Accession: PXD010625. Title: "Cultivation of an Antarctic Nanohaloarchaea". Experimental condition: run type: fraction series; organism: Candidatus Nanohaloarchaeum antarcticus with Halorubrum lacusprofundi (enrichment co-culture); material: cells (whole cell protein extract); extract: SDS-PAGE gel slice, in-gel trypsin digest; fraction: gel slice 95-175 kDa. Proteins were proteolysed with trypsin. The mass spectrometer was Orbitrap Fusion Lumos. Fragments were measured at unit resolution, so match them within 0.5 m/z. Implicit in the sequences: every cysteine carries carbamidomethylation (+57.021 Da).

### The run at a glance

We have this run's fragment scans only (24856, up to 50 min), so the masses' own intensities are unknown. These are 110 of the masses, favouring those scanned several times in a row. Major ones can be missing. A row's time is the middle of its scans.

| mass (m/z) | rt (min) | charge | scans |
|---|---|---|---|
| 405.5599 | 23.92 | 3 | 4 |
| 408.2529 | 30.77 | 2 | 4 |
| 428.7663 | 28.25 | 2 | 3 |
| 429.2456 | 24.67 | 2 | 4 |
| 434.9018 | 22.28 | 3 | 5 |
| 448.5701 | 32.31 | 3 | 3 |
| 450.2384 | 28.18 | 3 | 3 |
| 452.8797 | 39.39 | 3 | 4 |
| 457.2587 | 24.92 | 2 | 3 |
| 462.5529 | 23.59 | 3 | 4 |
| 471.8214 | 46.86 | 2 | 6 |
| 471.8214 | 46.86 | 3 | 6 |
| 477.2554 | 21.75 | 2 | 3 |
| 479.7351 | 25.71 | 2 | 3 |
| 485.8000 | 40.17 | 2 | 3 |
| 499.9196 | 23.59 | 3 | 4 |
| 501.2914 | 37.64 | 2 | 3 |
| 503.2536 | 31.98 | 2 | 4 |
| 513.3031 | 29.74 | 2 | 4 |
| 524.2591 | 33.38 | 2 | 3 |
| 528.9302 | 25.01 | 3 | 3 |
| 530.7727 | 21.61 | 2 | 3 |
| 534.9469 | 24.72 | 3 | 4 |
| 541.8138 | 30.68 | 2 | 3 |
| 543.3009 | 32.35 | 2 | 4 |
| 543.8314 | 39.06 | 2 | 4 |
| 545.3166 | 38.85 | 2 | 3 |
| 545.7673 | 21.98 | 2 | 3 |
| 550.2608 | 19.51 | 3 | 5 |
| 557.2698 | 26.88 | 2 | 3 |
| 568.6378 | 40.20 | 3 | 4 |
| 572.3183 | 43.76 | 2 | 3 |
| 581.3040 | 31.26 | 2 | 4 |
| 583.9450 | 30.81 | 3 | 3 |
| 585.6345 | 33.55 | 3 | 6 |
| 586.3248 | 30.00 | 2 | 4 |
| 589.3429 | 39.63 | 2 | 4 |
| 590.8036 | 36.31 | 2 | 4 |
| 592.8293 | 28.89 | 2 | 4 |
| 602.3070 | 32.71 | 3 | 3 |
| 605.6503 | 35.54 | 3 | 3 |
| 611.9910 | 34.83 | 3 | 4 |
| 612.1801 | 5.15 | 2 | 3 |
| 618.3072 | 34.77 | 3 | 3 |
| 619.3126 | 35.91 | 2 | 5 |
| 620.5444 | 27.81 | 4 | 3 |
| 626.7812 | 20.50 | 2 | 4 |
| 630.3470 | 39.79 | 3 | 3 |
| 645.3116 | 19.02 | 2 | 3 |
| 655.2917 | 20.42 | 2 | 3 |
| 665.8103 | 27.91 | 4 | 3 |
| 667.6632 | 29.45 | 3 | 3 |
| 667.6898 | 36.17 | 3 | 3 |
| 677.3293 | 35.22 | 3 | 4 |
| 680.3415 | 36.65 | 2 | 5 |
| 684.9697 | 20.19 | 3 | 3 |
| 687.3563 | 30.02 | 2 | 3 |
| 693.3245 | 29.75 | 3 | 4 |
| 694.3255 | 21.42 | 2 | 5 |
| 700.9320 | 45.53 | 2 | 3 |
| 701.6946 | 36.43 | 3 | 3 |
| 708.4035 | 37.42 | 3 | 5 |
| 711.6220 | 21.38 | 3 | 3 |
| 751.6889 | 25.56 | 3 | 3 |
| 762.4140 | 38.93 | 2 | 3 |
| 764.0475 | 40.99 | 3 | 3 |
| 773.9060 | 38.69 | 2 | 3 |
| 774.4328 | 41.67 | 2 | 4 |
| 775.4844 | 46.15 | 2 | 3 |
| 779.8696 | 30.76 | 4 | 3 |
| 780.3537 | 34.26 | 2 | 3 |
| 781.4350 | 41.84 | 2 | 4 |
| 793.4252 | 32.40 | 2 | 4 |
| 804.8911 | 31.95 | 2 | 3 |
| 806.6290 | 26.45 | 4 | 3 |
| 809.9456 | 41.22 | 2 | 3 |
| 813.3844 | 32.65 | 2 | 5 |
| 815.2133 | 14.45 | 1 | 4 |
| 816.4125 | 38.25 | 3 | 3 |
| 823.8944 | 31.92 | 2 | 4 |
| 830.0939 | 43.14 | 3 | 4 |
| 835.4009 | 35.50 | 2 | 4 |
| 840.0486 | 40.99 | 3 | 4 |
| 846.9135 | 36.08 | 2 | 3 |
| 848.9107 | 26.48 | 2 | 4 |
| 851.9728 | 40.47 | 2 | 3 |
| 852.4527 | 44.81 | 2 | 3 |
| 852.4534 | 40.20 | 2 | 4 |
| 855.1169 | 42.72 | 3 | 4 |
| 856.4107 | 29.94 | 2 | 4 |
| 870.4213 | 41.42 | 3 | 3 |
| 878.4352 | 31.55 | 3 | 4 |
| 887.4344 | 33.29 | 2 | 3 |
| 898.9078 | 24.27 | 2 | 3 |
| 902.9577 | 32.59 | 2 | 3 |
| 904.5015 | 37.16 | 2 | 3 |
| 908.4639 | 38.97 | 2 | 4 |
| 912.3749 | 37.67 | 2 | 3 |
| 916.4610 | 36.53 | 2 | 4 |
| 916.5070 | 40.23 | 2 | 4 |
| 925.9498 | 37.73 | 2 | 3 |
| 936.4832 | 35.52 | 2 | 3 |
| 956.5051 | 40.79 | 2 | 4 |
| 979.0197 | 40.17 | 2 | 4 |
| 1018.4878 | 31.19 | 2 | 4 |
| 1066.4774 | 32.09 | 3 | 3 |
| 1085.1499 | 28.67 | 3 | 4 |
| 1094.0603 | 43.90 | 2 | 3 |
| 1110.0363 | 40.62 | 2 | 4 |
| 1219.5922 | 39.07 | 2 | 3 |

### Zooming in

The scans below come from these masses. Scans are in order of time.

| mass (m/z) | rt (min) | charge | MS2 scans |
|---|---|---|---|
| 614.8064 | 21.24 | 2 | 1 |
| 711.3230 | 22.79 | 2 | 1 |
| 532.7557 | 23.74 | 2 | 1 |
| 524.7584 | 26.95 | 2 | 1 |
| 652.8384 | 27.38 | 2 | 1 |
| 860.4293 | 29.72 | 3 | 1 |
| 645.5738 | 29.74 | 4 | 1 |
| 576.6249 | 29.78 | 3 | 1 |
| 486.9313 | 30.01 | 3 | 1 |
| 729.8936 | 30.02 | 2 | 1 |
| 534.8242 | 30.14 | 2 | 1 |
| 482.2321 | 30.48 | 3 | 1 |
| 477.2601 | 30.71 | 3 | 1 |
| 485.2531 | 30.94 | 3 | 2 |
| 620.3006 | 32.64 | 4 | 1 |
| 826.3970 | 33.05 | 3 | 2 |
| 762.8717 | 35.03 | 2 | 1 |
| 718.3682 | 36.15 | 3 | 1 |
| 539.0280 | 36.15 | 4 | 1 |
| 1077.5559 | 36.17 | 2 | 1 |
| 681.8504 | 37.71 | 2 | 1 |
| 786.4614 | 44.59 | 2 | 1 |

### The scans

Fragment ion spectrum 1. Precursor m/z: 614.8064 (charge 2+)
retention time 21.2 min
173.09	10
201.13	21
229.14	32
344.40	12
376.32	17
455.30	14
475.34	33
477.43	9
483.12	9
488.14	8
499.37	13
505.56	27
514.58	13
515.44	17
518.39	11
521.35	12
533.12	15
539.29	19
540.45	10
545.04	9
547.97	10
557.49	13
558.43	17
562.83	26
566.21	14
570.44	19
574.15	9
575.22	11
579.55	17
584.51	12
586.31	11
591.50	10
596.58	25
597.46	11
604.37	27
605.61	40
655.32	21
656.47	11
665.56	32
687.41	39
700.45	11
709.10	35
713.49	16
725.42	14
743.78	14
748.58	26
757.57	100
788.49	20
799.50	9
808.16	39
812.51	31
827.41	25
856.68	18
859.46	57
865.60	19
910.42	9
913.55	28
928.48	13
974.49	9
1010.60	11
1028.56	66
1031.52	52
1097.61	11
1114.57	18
Possible identities:
1) AEDTSTFTTKK | 0.99
Identified fragments:
173.09 a2+
201.13 b2+
376.32 y3+
477.43 y4+
579.55 y10++
605.61 precursor-H2O++
725.42 y6+
812.51 y7+
913.55 y8+
1010.60 y9-H2O+
1028.56 y9+

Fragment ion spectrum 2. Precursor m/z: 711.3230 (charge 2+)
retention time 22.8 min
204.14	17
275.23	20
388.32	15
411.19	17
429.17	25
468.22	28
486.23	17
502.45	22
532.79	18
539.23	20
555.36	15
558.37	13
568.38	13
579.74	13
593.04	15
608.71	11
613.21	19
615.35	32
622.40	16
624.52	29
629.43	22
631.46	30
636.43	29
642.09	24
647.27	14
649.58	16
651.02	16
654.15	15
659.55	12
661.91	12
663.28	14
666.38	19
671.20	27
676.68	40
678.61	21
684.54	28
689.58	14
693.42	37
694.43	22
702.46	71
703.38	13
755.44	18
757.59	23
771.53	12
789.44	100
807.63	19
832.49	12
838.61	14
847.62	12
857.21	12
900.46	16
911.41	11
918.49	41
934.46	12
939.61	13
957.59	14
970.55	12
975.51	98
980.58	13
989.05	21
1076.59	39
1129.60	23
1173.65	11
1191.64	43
Possible identities:
1) ETDTGESAENIAGK | 0.99
Identified fragments:
204.14 y2+
275.23 y3+
388.32 y4+
429.17 b4-H2O+
486.23 b5-H2O+
502.45 y5+
615.35 b6-H2O+
631.46 y6+
789.44 y8+
900.46 y9-H2O+
918.49 y9+
975.51 y10+
1076.59 y11+
1129.60 b11-H2O+
1173.65 y12-H2O+
1191.64 y12+

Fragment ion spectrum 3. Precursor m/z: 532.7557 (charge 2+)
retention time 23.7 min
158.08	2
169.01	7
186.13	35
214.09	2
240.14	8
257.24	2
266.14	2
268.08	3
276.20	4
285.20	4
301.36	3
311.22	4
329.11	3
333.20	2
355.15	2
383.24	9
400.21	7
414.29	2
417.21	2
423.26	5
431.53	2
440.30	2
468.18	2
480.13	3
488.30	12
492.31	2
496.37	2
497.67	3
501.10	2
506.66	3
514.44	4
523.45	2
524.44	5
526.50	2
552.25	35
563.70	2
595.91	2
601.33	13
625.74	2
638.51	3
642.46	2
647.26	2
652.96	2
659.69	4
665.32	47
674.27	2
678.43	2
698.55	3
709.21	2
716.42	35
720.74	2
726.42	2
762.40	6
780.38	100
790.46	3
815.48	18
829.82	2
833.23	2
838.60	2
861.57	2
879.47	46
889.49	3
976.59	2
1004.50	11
Possible identities:
1) ANVDIEM[+15.9949]TR | 0.99
Identified fragments:
169.01 b2-NH3+
186.13 b2+
268.08 b3-NH3+
276.20 y2+
285.20 b3+
383.24 b4-NH3+
400.21 b4+
423.26 y3+
488.30 y8-H2O++
552.25 y4+
665.32 y5+
762.40 y6-H2O+
780.38 y6+
879.47 y7+

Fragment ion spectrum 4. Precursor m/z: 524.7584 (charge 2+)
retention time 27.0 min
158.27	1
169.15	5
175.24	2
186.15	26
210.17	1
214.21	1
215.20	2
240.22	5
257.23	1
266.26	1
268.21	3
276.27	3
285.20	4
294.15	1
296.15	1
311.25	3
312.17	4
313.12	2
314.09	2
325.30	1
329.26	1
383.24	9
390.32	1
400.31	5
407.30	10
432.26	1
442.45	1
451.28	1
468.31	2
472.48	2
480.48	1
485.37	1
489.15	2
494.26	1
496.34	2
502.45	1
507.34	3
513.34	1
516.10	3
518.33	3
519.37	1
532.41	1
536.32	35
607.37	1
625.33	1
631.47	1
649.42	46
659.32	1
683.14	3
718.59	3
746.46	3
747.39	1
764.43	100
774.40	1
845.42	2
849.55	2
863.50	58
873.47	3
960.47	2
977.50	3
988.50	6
Compared with scan 3, the neutral mass is about 15.99 Da lighter. Shared peaks include scan 3's b2+, b3+, b4+ and y2+. Moved by the same mass: that scan's y3+ to 407.30, y4+ to 536.32, y5+ to 649.42, y6+ to 764.43, y7+ to 863.50.
Possible identities:
1) ANVDIEMTR | 0.99
Identified fragments:
169.15 b2-NH3+
186.15 b2+
268.21 b3-NH3+
276.27 y2+
285.20 b3+
383.24 b4-NH3+
400.31 b4+
407.30 y3+
518.33 y4-H2O+
536.32 y4+
649.42 y5+
746.46 y6-H2O+
764.43 y6+
863.50 y7+
977.50 y8+

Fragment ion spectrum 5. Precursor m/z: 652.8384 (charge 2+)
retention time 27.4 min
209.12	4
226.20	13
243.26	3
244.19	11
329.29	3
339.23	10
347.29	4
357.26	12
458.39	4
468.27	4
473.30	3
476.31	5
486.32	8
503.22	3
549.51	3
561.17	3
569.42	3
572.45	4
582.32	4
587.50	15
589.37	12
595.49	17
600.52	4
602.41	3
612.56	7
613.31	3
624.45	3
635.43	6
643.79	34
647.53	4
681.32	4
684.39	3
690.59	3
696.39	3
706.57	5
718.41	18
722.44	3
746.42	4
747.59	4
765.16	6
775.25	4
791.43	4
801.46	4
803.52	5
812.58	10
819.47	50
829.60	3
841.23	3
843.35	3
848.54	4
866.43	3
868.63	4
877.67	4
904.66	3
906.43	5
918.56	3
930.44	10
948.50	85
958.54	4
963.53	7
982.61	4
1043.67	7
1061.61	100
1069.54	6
Possible identities:
1) DKLETELETAR | 0.99
Identified fragments:
226.20 b2-H2O+
244.19 b2+
339.23 b3-H2O+
347.29 y3+
357.26 b3+
468.27 b4-H2O+
476.31 y4+
486.32 b4+
569.42 b5-H2O+
572.45 y5-NH3+
587.50 b5+
589.37 y5+
595.49 y10++
643.79 precursor-H2O++
718.41 y6+
812.58 b7-NH3+
819.47 y7+
829.60 b7+
930.44 y8-H2O+ or a8+
948.50 y8+
958.54 b8+
1043.67 y9-H2O+
1061.61 y9+

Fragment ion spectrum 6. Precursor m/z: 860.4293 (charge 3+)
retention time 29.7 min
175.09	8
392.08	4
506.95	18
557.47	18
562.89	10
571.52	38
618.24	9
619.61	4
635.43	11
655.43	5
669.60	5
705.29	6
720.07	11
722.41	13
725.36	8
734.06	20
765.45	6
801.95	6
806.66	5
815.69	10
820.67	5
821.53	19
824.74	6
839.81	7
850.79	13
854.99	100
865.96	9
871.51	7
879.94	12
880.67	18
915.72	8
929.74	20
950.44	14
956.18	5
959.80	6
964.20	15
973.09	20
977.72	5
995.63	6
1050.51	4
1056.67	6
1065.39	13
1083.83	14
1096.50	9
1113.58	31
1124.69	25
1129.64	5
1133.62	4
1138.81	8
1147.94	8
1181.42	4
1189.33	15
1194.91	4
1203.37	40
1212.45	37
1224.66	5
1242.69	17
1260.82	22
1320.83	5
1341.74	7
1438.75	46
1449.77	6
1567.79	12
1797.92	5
Possible identities:
1) RQEVLRTEEPVEYEVSPSFER | 0.99
Identified fragments:
175.09 y1+
392.08 b6++
506.95 b8++
557.47 y9++
571.52 b9++
635.43 y5+
669.60 b11++
705.29 y6-NH3+
720.07 y12++
722.41 y6+
734.06 b12++
765.45 b6-NH3+
806.66 b13-H2O++
815.69 b13++
821.53 y7+
879.94 b14++
929.74 b15++
950.44 y8+
964.20 b16-H2O++
973.09 b16++
977.72 y16++
995.63 b8-NH3+
1065.39 b18++
1083.83 y18++
1096.50 y9-NH3+
1113.58 y9+
1124.69 b9-NH3+
1129.64 b19-H2O++
1138.81 b19++
1203.37 b20++
1212.45 y20++
1224.66 y10-H2O+
1242.69 y10+
1320.83 b11-NH3+
1341.74 y11+
1438.75 y12+
1449.77 b12-NH3+
1567.79 y13+
1797.92 y15+

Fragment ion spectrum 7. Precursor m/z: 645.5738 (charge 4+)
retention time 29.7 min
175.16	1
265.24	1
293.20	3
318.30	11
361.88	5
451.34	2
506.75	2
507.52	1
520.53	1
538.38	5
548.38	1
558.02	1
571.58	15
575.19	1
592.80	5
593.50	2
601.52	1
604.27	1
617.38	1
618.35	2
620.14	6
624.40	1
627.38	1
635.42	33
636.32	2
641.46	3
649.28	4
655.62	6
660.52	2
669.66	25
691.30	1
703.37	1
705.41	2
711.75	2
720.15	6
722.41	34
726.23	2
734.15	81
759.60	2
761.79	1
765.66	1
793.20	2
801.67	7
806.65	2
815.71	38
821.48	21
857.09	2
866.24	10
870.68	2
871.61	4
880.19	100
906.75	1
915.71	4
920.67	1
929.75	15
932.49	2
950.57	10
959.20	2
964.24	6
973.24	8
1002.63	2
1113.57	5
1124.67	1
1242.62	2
The same neutral mass as scan 6, in a different charge state and at about the same time. Recurring here: that scan's b16++, y5+, y6+, y7+, y8+, y9+, y10+ and y12++.
Possible identities:
1) RQEVLRTEEPVEYEVSPSFER | 0.99
Identified fragments:
318.30 y5++
361.88 y6++
538.38 y4+
571.58 b9++
618.35 y5-NH3+
635.42 y5+
636.32 y5+ isotope
641.46 precursor-H2O++++
669.66 b11++
705.41 y6-NH3+
720.15 y12++
722.41 y6+
734.15 b12++
815.71 b13++
821.48 y7+
880.19 b14++
929.75 b15++
932.49 y8-H2O+
950.57 y8+
964.24 b16-H2O++
973.24 b16++
1113.57 y9+
1242.62 y10+

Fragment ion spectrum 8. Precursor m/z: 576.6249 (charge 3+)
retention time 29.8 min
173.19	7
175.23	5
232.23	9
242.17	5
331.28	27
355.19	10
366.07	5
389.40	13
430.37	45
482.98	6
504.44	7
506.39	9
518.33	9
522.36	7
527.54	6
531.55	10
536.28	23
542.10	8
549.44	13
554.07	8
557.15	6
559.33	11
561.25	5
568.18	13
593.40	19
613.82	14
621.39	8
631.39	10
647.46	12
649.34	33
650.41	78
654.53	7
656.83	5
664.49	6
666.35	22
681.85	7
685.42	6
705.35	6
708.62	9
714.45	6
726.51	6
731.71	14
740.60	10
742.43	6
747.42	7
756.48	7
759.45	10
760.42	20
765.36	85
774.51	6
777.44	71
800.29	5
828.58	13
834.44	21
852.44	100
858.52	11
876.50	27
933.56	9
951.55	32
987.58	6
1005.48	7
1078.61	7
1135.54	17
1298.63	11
Possible identities:
1) KDYELQVSDGYVVGR | 0.99
Identified fragments:
175.23 y1+
232.23 y2+
331.28 y3+
389.40 b6++
430.37 y4+
518.33 b4-H2O+
531.55 y10-H2O++ or b9-NH3++
536.28 b4+
559.33 b10-H2O++
568.18 b10++
593.40 y5+
621.39 a5+
631.39 b5-H2O+
649.34 b5+
650.41 y6+
747.42 y7-H2O+
759.45 b6-H2O+
760.42 b6-NH3+
765.36 y7+
777.44 b6+ or b14++
800.29 y14++
834.44 y8-H2O+
852.44 y8+
858.52 b7-H2O+
876.50 b7+
933.56 y9-H2O+
951.55 y9+
1078.61 b9+
1135.54 b10+
1298.63 b11+

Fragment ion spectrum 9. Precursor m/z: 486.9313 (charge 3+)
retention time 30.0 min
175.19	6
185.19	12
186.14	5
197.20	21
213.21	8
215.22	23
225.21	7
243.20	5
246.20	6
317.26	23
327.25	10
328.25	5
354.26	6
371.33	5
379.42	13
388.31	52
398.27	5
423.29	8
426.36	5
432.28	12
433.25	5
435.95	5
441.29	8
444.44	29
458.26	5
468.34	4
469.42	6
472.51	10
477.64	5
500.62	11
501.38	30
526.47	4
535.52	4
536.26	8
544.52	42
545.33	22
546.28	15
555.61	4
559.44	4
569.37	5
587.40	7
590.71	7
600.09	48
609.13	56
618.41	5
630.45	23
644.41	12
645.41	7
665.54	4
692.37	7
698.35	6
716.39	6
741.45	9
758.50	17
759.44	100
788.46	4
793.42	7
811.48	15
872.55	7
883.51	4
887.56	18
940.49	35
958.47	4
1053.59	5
Possible identities:
1) EIESLKEELAAAR | 0.99
Identified fragments:
175.19 y1+
215.22 a2+
225.21 b2-H2O+
243.20 b2+
246.20 y2+
317.26 y3+
354.26 b3-H2O+
388.31 y4+
441.29 b4-H2O+
444.44 y8++
500.62 y9++
501.38 y5+
544.52 y10++
600.09 y11-H2O++
609.13 y11++
630.45 y6+
665.54 y12++
741.45 y7-H2O+
759.44 y7+
811.48 b7-H2O+
887.56 y8+
940.49 b8-H2O+
958.47 b8+
1053.59 b9-H2O+

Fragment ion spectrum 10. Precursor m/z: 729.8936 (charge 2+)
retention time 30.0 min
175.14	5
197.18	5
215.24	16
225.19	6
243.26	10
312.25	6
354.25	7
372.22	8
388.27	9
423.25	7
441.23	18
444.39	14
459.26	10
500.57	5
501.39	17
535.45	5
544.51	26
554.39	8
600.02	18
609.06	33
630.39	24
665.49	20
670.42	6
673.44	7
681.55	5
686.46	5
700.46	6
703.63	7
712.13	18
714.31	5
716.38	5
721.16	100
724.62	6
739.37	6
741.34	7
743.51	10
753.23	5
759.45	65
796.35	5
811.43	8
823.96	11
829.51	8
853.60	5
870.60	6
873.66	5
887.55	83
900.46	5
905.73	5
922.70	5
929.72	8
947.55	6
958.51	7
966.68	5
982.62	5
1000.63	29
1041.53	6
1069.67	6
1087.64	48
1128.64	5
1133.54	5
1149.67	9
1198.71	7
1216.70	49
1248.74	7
Same neutral mass as scan 9, at another charge and at about the same time. Recurring here: that scan's y5+, y6+, y7+, y8+, y8++, y10++, y11++ and y12++.
Possible identities:
1) EIESLKEELAAAR | 0.99
Identified fragments:
175.14 y1+
215.24 a2+
225.19 b2-H2O+
243.26 b2+
354.25 b3-H2O+
372.22 b3+
388.27 y4+
441.23 b4-H2O+
444.39 y8++
459.26 b4+
501.39 y5+
544.51 y10++
554.39 b5-H2O+
600.02 y11-H2O++
609.06 y11++
630.39 y6+
665.49 y12++
700.46 b6+
721.16 precursor-H2O++
741.34 y7-H2O+
759.45 y7+
811.43 b7-H2O+
829.51 b7+
870.60 y8-NH3+
887.55 y8+
958.51 b8+
982.62 y9-H2O+
1000.63 y9+
1069.67 y10-H2O+
1087.64 y10+
1198.71 y11-H2O+
1216.70 y11+

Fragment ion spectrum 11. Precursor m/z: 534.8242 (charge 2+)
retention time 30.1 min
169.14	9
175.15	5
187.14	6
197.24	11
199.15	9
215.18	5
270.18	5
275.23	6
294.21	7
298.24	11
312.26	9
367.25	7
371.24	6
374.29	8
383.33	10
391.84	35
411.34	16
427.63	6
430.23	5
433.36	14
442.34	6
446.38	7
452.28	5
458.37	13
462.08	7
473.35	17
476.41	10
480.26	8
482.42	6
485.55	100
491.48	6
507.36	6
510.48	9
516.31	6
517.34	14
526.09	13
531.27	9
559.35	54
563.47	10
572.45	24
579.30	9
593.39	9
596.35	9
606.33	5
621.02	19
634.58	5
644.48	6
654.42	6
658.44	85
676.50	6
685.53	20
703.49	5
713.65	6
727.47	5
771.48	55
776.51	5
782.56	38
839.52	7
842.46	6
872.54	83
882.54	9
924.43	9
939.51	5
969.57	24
Possible identities:
1) VPTIVTSVPR | 0.99
Identified fragments:
169.14 a2+
175.15 y1+
197.24 b2+
270.18 a3+
298.24 b3+
371.24 y3+
383.33 a4+
411.34 b4+
458.37 y4+
482.42 a5+
485.55 y9++
510.48 b5+
526.09 precursor-H2O++
559.35 y5+
593.39 b6-H2O+
658.44 y6+
771.48 y7+
872.54 y8+
969.57 y9+

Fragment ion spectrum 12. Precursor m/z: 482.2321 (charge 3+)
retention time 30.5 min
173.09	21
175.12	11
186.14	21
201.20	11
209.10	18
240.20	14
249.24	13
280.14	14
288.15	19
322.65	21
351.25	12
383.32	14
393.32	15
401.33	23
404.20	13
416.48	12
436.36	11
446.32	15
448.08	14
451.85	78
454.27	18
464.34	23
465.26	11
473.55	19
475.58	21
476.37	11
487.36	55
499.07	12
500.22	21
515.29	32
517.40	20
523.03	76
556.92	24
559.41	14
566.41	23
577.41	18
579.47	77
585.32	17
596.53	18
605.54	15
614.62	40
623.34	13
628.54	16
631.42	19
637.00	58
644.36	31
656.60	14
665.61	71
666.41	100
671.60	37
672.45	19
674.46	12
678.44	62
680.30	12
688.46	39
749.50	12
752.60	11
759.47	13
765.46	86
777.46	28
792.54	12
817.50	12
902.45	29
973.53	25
Possible identities:
1) DGDLAAHVSEQFR | 0.99
Identified fragments:
173.09 b2+
175.12 y1+
288.15 b3+
383.32 y6++ or b4-H2O+
401.33 b4+
451.85 y7++
454.27 b5-H2O+
487.36 y8++
523.03 y9++
579.47 y4+ or y10++
637.00 y11++
665.61 y12++
666.41 y5+
680.30 b7+
765.46 y6+
902.45 y7+
973.53 y8+

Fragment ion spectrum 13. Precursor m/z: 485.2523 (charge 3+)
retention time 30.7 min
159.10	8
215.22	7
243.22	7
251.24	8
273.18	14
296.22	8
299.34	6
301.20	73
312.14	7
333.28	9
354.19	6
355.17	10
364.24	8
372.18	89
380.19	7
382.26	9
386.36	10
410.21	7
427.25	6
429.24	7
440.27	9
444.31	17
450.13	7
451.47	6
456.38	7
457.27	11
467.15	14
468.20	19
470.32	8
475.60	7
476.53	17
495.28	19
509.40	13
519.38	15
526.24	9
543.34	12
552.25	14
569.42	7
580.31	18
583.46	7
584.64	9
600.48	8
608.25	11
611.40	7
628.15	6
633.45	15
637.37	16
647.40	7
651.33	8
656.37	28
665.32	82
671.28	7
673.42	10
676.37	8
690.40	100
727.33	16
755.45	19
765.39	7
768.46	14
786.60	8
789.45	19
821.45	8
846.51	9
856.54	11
Possible identities:
1) IHEDLGVGNWSVK | 0.99
Identified fragments:
159.10 W immonium
251.24 b2+
333.28 y3+
380.19 b3+
386.36 y7-H2O++
468.20 b9++
495.28 b4+
519.38 y4+
580.31 a5+
608.25 b5+
633.45 y5+
647.40 b6-H2O+
665.32 b6+
673.42 y6-NH3+
690.40 y6+
789.45 y7+
821.45 b8+
846.51 y8+

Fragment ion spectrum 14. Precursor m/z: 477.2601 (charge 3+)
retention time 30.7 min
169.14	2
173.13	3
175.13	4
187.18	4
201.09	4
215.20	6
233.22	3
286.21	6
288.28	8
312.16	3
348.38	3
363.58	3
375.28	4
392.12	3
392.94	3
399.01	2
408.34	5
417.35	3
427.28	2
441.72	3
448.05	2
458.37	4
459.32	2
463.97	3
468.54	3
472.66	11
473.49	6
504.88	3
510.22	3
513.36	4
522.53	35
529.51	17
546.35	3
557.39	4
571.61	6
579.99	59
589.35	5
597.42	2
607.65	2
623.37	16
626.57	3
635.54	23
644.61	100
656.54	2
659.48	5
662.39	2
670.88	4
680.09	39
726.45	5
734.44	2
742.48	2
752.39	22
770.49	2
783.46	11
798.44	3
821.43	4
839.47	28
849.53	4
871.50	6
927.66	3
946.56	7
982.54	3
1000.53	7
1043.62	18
Possible identities:
1) VDAVPYGHMLVAR isolated at M+2 | 0.90
Identified fragments:
175.13 y1+
187.18 a2+
215.20 b2+
286.21 b3+
458.37 y4+
522.53 y9++
589.35 y5+
726.45 y6+
783.46 y7+
821.43 b8-H2O+
839.47 b8+
946.56 y8+
1043.62 y9+

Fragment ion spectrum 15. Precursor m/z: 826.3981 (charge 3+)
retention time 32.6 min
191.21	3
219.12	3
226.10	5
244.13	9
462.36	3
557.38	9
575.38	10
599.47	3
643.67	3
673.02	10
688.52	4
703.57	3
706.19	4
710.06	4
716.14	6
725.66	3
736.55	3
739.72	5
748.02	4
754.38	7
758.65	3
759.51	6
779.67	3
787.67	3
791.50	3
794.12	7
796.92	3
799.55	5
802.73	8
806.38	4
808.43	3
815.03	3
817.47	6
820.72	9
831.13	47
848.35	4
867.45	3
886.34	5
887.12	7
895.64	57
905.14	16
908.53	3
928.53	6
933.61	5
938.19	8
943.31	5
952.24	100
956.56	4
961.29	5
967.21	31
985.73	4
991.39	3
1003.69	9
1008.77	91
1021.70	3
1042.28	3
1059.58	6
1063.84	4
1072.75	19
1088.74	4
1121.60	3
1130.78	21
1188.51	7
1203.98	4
Possible identities:
1) AFDKLLEGSGDREMSTTMAYVR | 0.99
Identified fragments:
191.21 a2+
219.12 b2+
462.36 b4+
557.38 b5-H2O+
575.38 b5+
673.02 y11++ or y18+++
688.52 b6+
799.55 b7-H2O+
802.73 y14++ or y21+++
817.47 b7+
820.72 precursor-H2O+++
831.13 y15++
895.64 y16++
928.53 y8+
952.24 y17++
985.73 b18++
1008.77 y18++
1059.58 y9+
1072.75 y19++
1188.51 y10+

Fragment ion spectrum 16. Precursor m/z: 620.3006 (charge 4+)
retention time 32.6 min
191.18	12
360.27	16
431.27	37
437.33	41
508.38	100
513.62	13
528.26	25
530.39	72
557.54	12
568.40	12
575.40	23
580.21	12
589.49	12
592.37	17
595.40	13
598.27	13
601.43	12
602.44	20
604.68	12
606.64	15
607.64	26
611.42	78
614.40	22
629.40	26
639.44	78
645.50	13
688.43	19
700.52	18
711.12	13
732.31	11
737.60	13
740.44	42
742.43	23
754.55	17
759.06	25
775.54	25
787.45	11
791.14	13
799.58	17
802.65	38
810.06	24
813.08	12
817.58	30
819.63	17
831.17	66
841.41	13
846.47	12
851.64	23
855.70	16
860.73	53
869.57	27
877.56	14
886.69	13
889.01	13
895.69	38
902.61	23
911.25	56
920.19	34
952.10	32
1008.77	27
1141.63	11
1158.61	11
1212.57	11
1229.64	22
Possible identities:
1) AFDKLLEGSGDREMSTTMAYVR isolated at M+1 | 0.99
Identified fragments:
191.18 a2+
437.33 y3+
508.38 y4+
530.39 y9++
575.40 b5+
639.44 y5+
645.50 b12++
688.43 b6+
740.44 y6+
759.06 y13++
775.54 b14++
799.58 b7-H2O+
802.65 y14++
810.06 b15-H2O++
817.58 b7+
831.17 y15++
841.41 y7+
869.57 b16++
895.69 y16++
911.25 b17-H2O++
920.19 b17++
952.10 y17++
1008.77 y18++

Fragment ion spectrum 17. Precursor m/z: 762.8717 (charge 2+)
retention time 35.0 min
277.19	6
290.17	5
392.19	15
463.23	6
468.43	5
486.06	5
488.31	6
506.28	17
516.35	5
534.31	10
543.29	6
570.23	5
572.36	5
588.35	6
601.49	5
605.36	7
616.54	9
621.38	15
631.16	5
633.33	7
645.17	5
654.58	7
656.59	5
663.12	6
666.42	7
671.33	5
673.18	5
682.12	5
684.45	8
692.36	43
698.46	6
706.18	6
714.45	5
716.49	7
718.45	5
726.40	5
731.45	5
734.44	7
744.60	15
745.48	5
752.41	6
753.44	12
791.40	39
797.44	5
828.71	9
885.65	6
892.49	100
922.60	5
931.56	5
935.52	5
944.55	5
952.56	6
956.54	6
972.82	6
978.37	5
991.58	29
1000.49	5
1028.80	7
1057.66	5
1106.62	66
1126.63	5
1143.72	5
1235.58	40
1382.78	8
Possible identities:
1) AAFEDVTVADVMTR | 0.99
Identified fragments:
290.17 b3+
488.31 y4-H2O+
506.28 y4+
516.35 b5-H2O+
534.31 b5+
605.36 a6+
621.38 y5+
633.33 b6+
692.36 y6+
716.49 b7-H2O+
734.44 b7+
791.40 y7+
892.49 y8+
991.58 y9+
1106.62 y10+
1235.58 y11+
1382.78 y12+

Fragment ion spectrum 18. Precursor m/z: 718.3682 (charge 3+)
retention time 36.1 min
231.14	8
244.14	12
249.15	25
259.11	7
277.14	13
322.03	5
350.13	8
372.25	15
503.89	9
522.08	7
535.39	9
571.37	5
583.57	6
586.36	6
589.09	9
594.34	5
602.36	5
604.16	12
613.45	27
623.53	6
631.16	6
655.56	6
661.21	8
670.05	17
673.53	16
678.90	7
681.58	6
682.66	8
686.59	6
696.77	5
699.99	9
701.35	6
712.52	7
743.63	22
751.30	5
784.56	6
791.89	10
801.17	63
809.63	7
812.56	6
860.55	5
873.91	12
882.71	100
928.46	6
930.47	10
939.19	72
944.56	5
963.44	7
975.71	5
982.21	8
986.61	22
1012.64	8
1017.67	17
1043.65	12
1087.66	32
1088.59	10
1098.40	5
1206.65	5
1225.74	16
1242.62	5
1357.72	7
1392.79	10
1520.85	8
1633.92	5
Possible identities:
1) EFLYDFLHASQESTIKPK | 0.99
Identified fragments:
244.14 y2+
249.15 a2+
259.11 b2-H2O+
277.14 b2+
372.25 y3+
586.36 y5+
613.45 y11++
670.05 y12++
673.53 y6+
712.52 precursor-H2O+++
743.63 y13++
791.89 y14-H2O++
801.17 y14++
873.91 y15-NH3++ or y15-H2O++
882.71 y15++
928.46 b7+
930.47 y8+
939.19 y16++
1012.64 y17++
1017.67 y9+
1225.74 y11+

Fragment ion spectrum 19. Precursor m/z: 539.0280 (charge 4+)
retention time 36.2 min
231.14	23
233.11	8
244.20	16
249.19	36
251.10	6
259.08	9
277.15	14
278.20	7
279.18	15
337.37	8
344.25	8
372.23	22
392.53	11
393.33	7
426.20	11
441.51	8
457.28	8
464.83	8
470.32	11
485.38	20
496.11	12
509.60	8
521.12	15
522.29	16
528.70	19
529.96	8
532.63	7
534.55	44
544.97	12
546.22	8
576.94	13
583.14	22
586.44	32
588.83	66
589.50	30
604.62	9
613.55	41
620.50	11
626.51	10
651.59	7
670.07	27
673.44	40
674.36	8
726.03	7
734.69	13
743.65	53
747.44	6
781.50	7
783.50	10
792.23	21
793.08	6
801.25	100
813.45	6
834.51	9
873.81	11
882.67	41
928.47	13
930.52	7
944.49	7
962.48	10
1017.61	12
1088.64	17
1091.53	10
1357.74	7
Same neutral mass as scan 18, in a different charge state and at about the same time. The peaks in common include scan 18's y6+, y8+, y9+, y11++, y12++, y13++, y14++ and y15++.
Possible identities:
1) EFLYDFLHASQESTIKPK | 0.99
Identified fragments:
244.20 y2+
249.19 a2+
259.08 b2-H2O+
277.15 b2+
337.37 y6++
372.23 y3+ or b3-H2O+
464.83 b7++
485.38 y4+
496.11 y13+++
509.60 y9++
544.97 y10++
586.44 y5+
588.83 y15+++
613.55 y11++
626.51 y16+++
670.07 y12++
673.44 y6+
674.36 y6+ isotope
743.65 y13++
801.25 y14++
882.67 y15++
928.47 b7+
930.52 y8+
1017.61 y9+
1088.64 y10+

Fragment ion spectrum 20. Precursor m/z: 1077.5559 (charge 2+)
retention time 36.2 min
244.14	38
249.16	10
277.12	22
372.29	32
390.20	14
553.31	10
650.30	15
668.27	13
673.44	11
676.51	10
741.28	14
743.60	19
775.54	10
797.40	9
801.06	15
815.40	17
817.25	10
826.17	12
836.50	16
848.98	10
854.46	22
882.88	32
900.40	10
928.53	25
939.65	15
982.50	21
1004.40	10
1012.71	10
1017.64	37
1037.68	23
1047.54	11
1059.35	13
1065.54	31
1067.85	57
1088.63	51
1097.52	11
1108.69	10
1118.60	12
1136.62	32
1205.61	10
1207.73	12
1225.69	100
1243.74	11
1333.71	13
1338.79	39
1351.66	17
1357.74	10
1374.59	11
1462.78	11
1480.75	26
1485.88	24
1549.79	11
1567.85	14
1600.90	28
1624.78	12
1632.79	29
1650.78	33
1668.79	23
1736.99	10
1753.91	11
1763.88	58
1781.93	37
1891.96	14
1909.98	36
Possible identities:
1) EFLYDFLHASQESTIKPK isolated at M+1 | 0.99
Identified fragments:
244.14 y2+
249.16 a2+
277.12 b2+
372.29 y3+
390.20 b3+
553.31 b4+
650.30 b5-H2O+
668.27 b5+
673.44 y6+
676.51 b11++
743.60 y13++
797.40 b6-H2O+
801.06 y14++
815.40 b6+
882.88 y15++
900.40 a7+
928.53 b7+
1012.71 y17++
1017.64 y9+
1047.54 b8-H2O+
1065.54 b8+
1067.85 precursor-H2O++
1088.63 y10+
1118.60 b9-H2O+
1136.62 b9+
1205.61 b10-H2O+
1207.73 y11-H2O+
1225.69 y11+
1333.71 b11-H2O+
1338.79 y12+
1351.66 b11+
1462.78 b12-H2O+
1480.75 b12+
1485.88 y13+
1549.79 b13-H2O+
1567.85 b13+
1600.90 y14+
1650.78 b14-H2O+
1668.79 b14+
1753.91 a15+
1763.88 y15+
1781.93 b15+
1891.96 b16-H2O+
1909.98 b16+

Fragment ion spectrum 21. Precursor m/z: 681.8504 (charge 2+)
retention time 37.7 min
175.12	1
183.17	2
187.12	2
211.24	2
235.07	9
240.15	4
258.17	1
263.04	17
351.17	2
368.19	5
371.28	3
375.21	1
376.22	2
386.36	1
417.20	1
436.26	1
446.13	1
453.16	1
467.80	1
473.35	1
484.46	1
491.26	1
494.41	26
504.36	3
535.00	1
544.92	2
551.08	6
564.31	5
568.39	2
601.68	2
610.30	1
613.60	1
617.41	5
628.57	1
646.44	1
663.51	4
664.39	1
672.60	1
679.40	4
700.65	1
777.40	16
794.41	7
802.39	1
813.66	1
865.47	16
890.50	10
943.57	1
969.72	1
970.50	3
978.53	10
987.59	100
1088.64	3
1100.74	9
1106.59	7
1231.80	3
Possible identities:
1) MMIPLCIETVR | 0.99
Identified fragments:
175.12 y1+
235.07 a2+
263.04 b2+
376.22 b3+
494.41 y8++
504.36 y4+
551.08 y9++
568.39 b5-H2O+
617.41 y5+
777.40 y6+
890.50 y7+
987.59 y8+
1100.74 y9+
1231.80 y10+

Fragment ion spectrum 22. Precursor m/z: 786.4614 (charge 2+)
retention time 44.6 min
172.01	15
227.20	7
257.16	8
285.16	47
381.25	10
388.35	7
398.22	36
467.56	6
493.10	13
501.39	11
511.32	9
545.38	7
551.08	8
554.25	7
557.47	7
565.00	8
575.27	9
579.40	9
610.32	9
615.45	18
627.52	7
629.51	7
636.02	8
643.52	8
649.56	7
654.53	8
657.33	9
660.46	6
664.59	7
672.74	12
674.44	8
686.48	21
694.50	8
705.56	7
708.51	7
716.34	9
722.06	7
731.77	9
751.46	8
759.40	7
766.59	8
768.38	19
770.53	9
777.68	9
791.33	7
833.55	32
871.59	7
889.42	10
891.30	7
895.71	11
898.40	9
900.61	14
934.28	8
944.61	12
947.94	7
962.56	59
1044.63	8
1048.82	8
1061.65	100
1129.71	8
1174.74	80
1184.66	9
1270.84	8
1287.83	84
Possible identities:
1) NGILIVEFANLLQK | 0.99
Identified fragments:
172.01 b2+
257.16 a3+ or y2-H2O+
285.16 b3+
381.25 b4-NH3+
388.35 y3+
398.22 b4+
501.39 y4+
511.32 b5+
610.32 b6+
615.45 y5+
686.48 y6+
777.68 precursor-H2O++
833.55 y7+
944.61 y8-H2O+
962.56 y8+
1044.63 y9-NH3+
1061.65 y9+
1174.74 y10+
1184.66 b11+
1270.84 y11-NH3+
1287.83 y11+

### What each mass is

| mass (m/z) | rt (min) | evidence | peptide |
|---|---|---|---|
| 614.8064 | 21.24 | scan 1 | AEDTSTFTTKK |
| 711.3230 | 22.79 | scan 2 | ETDTGESAENIAGK |
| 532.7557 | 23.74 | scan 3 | ANVDIEM[+15.9949]TR |
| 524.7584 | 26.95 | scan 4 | ANVDIEMTR |
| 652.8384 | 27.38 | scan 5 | DKLETELETAR |
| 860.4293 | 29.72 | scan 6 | RQEVLRTEEPVEYEVSPSFER |
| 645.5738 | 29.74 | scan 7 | RQEVLRTEEPVEYEVSPSFER |
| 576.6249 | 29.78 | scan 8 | KDYELQVSDGYVVGR |
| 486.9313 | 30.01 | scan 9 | EIESLKEELAAAR |
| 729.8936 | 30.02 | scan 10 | EIESLKEELAAAR |
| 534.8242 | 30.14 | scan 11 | VPTIVTSVPR |
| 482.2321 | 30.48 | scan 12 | DGDLAAHVSEQFR |
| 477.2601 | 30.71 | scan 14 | VDAVPYGHMLVAR isolated at M+2 |
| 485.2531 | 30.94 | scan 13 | IHEDLGVGNWSVK |
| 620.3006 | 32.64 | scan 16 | AFDKLLEGSGDREMSTTMAYVR isolated at M+1 |
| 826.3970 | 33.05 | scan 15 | AFDKLLEGSGDREMSTTMAYVR |
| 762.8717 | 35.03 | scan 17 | AAFEDVTVADVMTR |
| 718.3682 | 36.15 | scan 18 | EFLYDFLHASQESTIKPK |
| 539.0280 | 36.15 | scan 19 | EFLYDFLHASQESTIKPK |
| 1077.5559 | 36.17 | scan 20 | EFLYDFLHASQESTIKPK isolated at M+1 |
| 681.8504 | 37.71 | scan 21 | MMIPLCIETVR |
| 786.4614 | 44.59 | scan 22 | NGILIVEFANLLQK |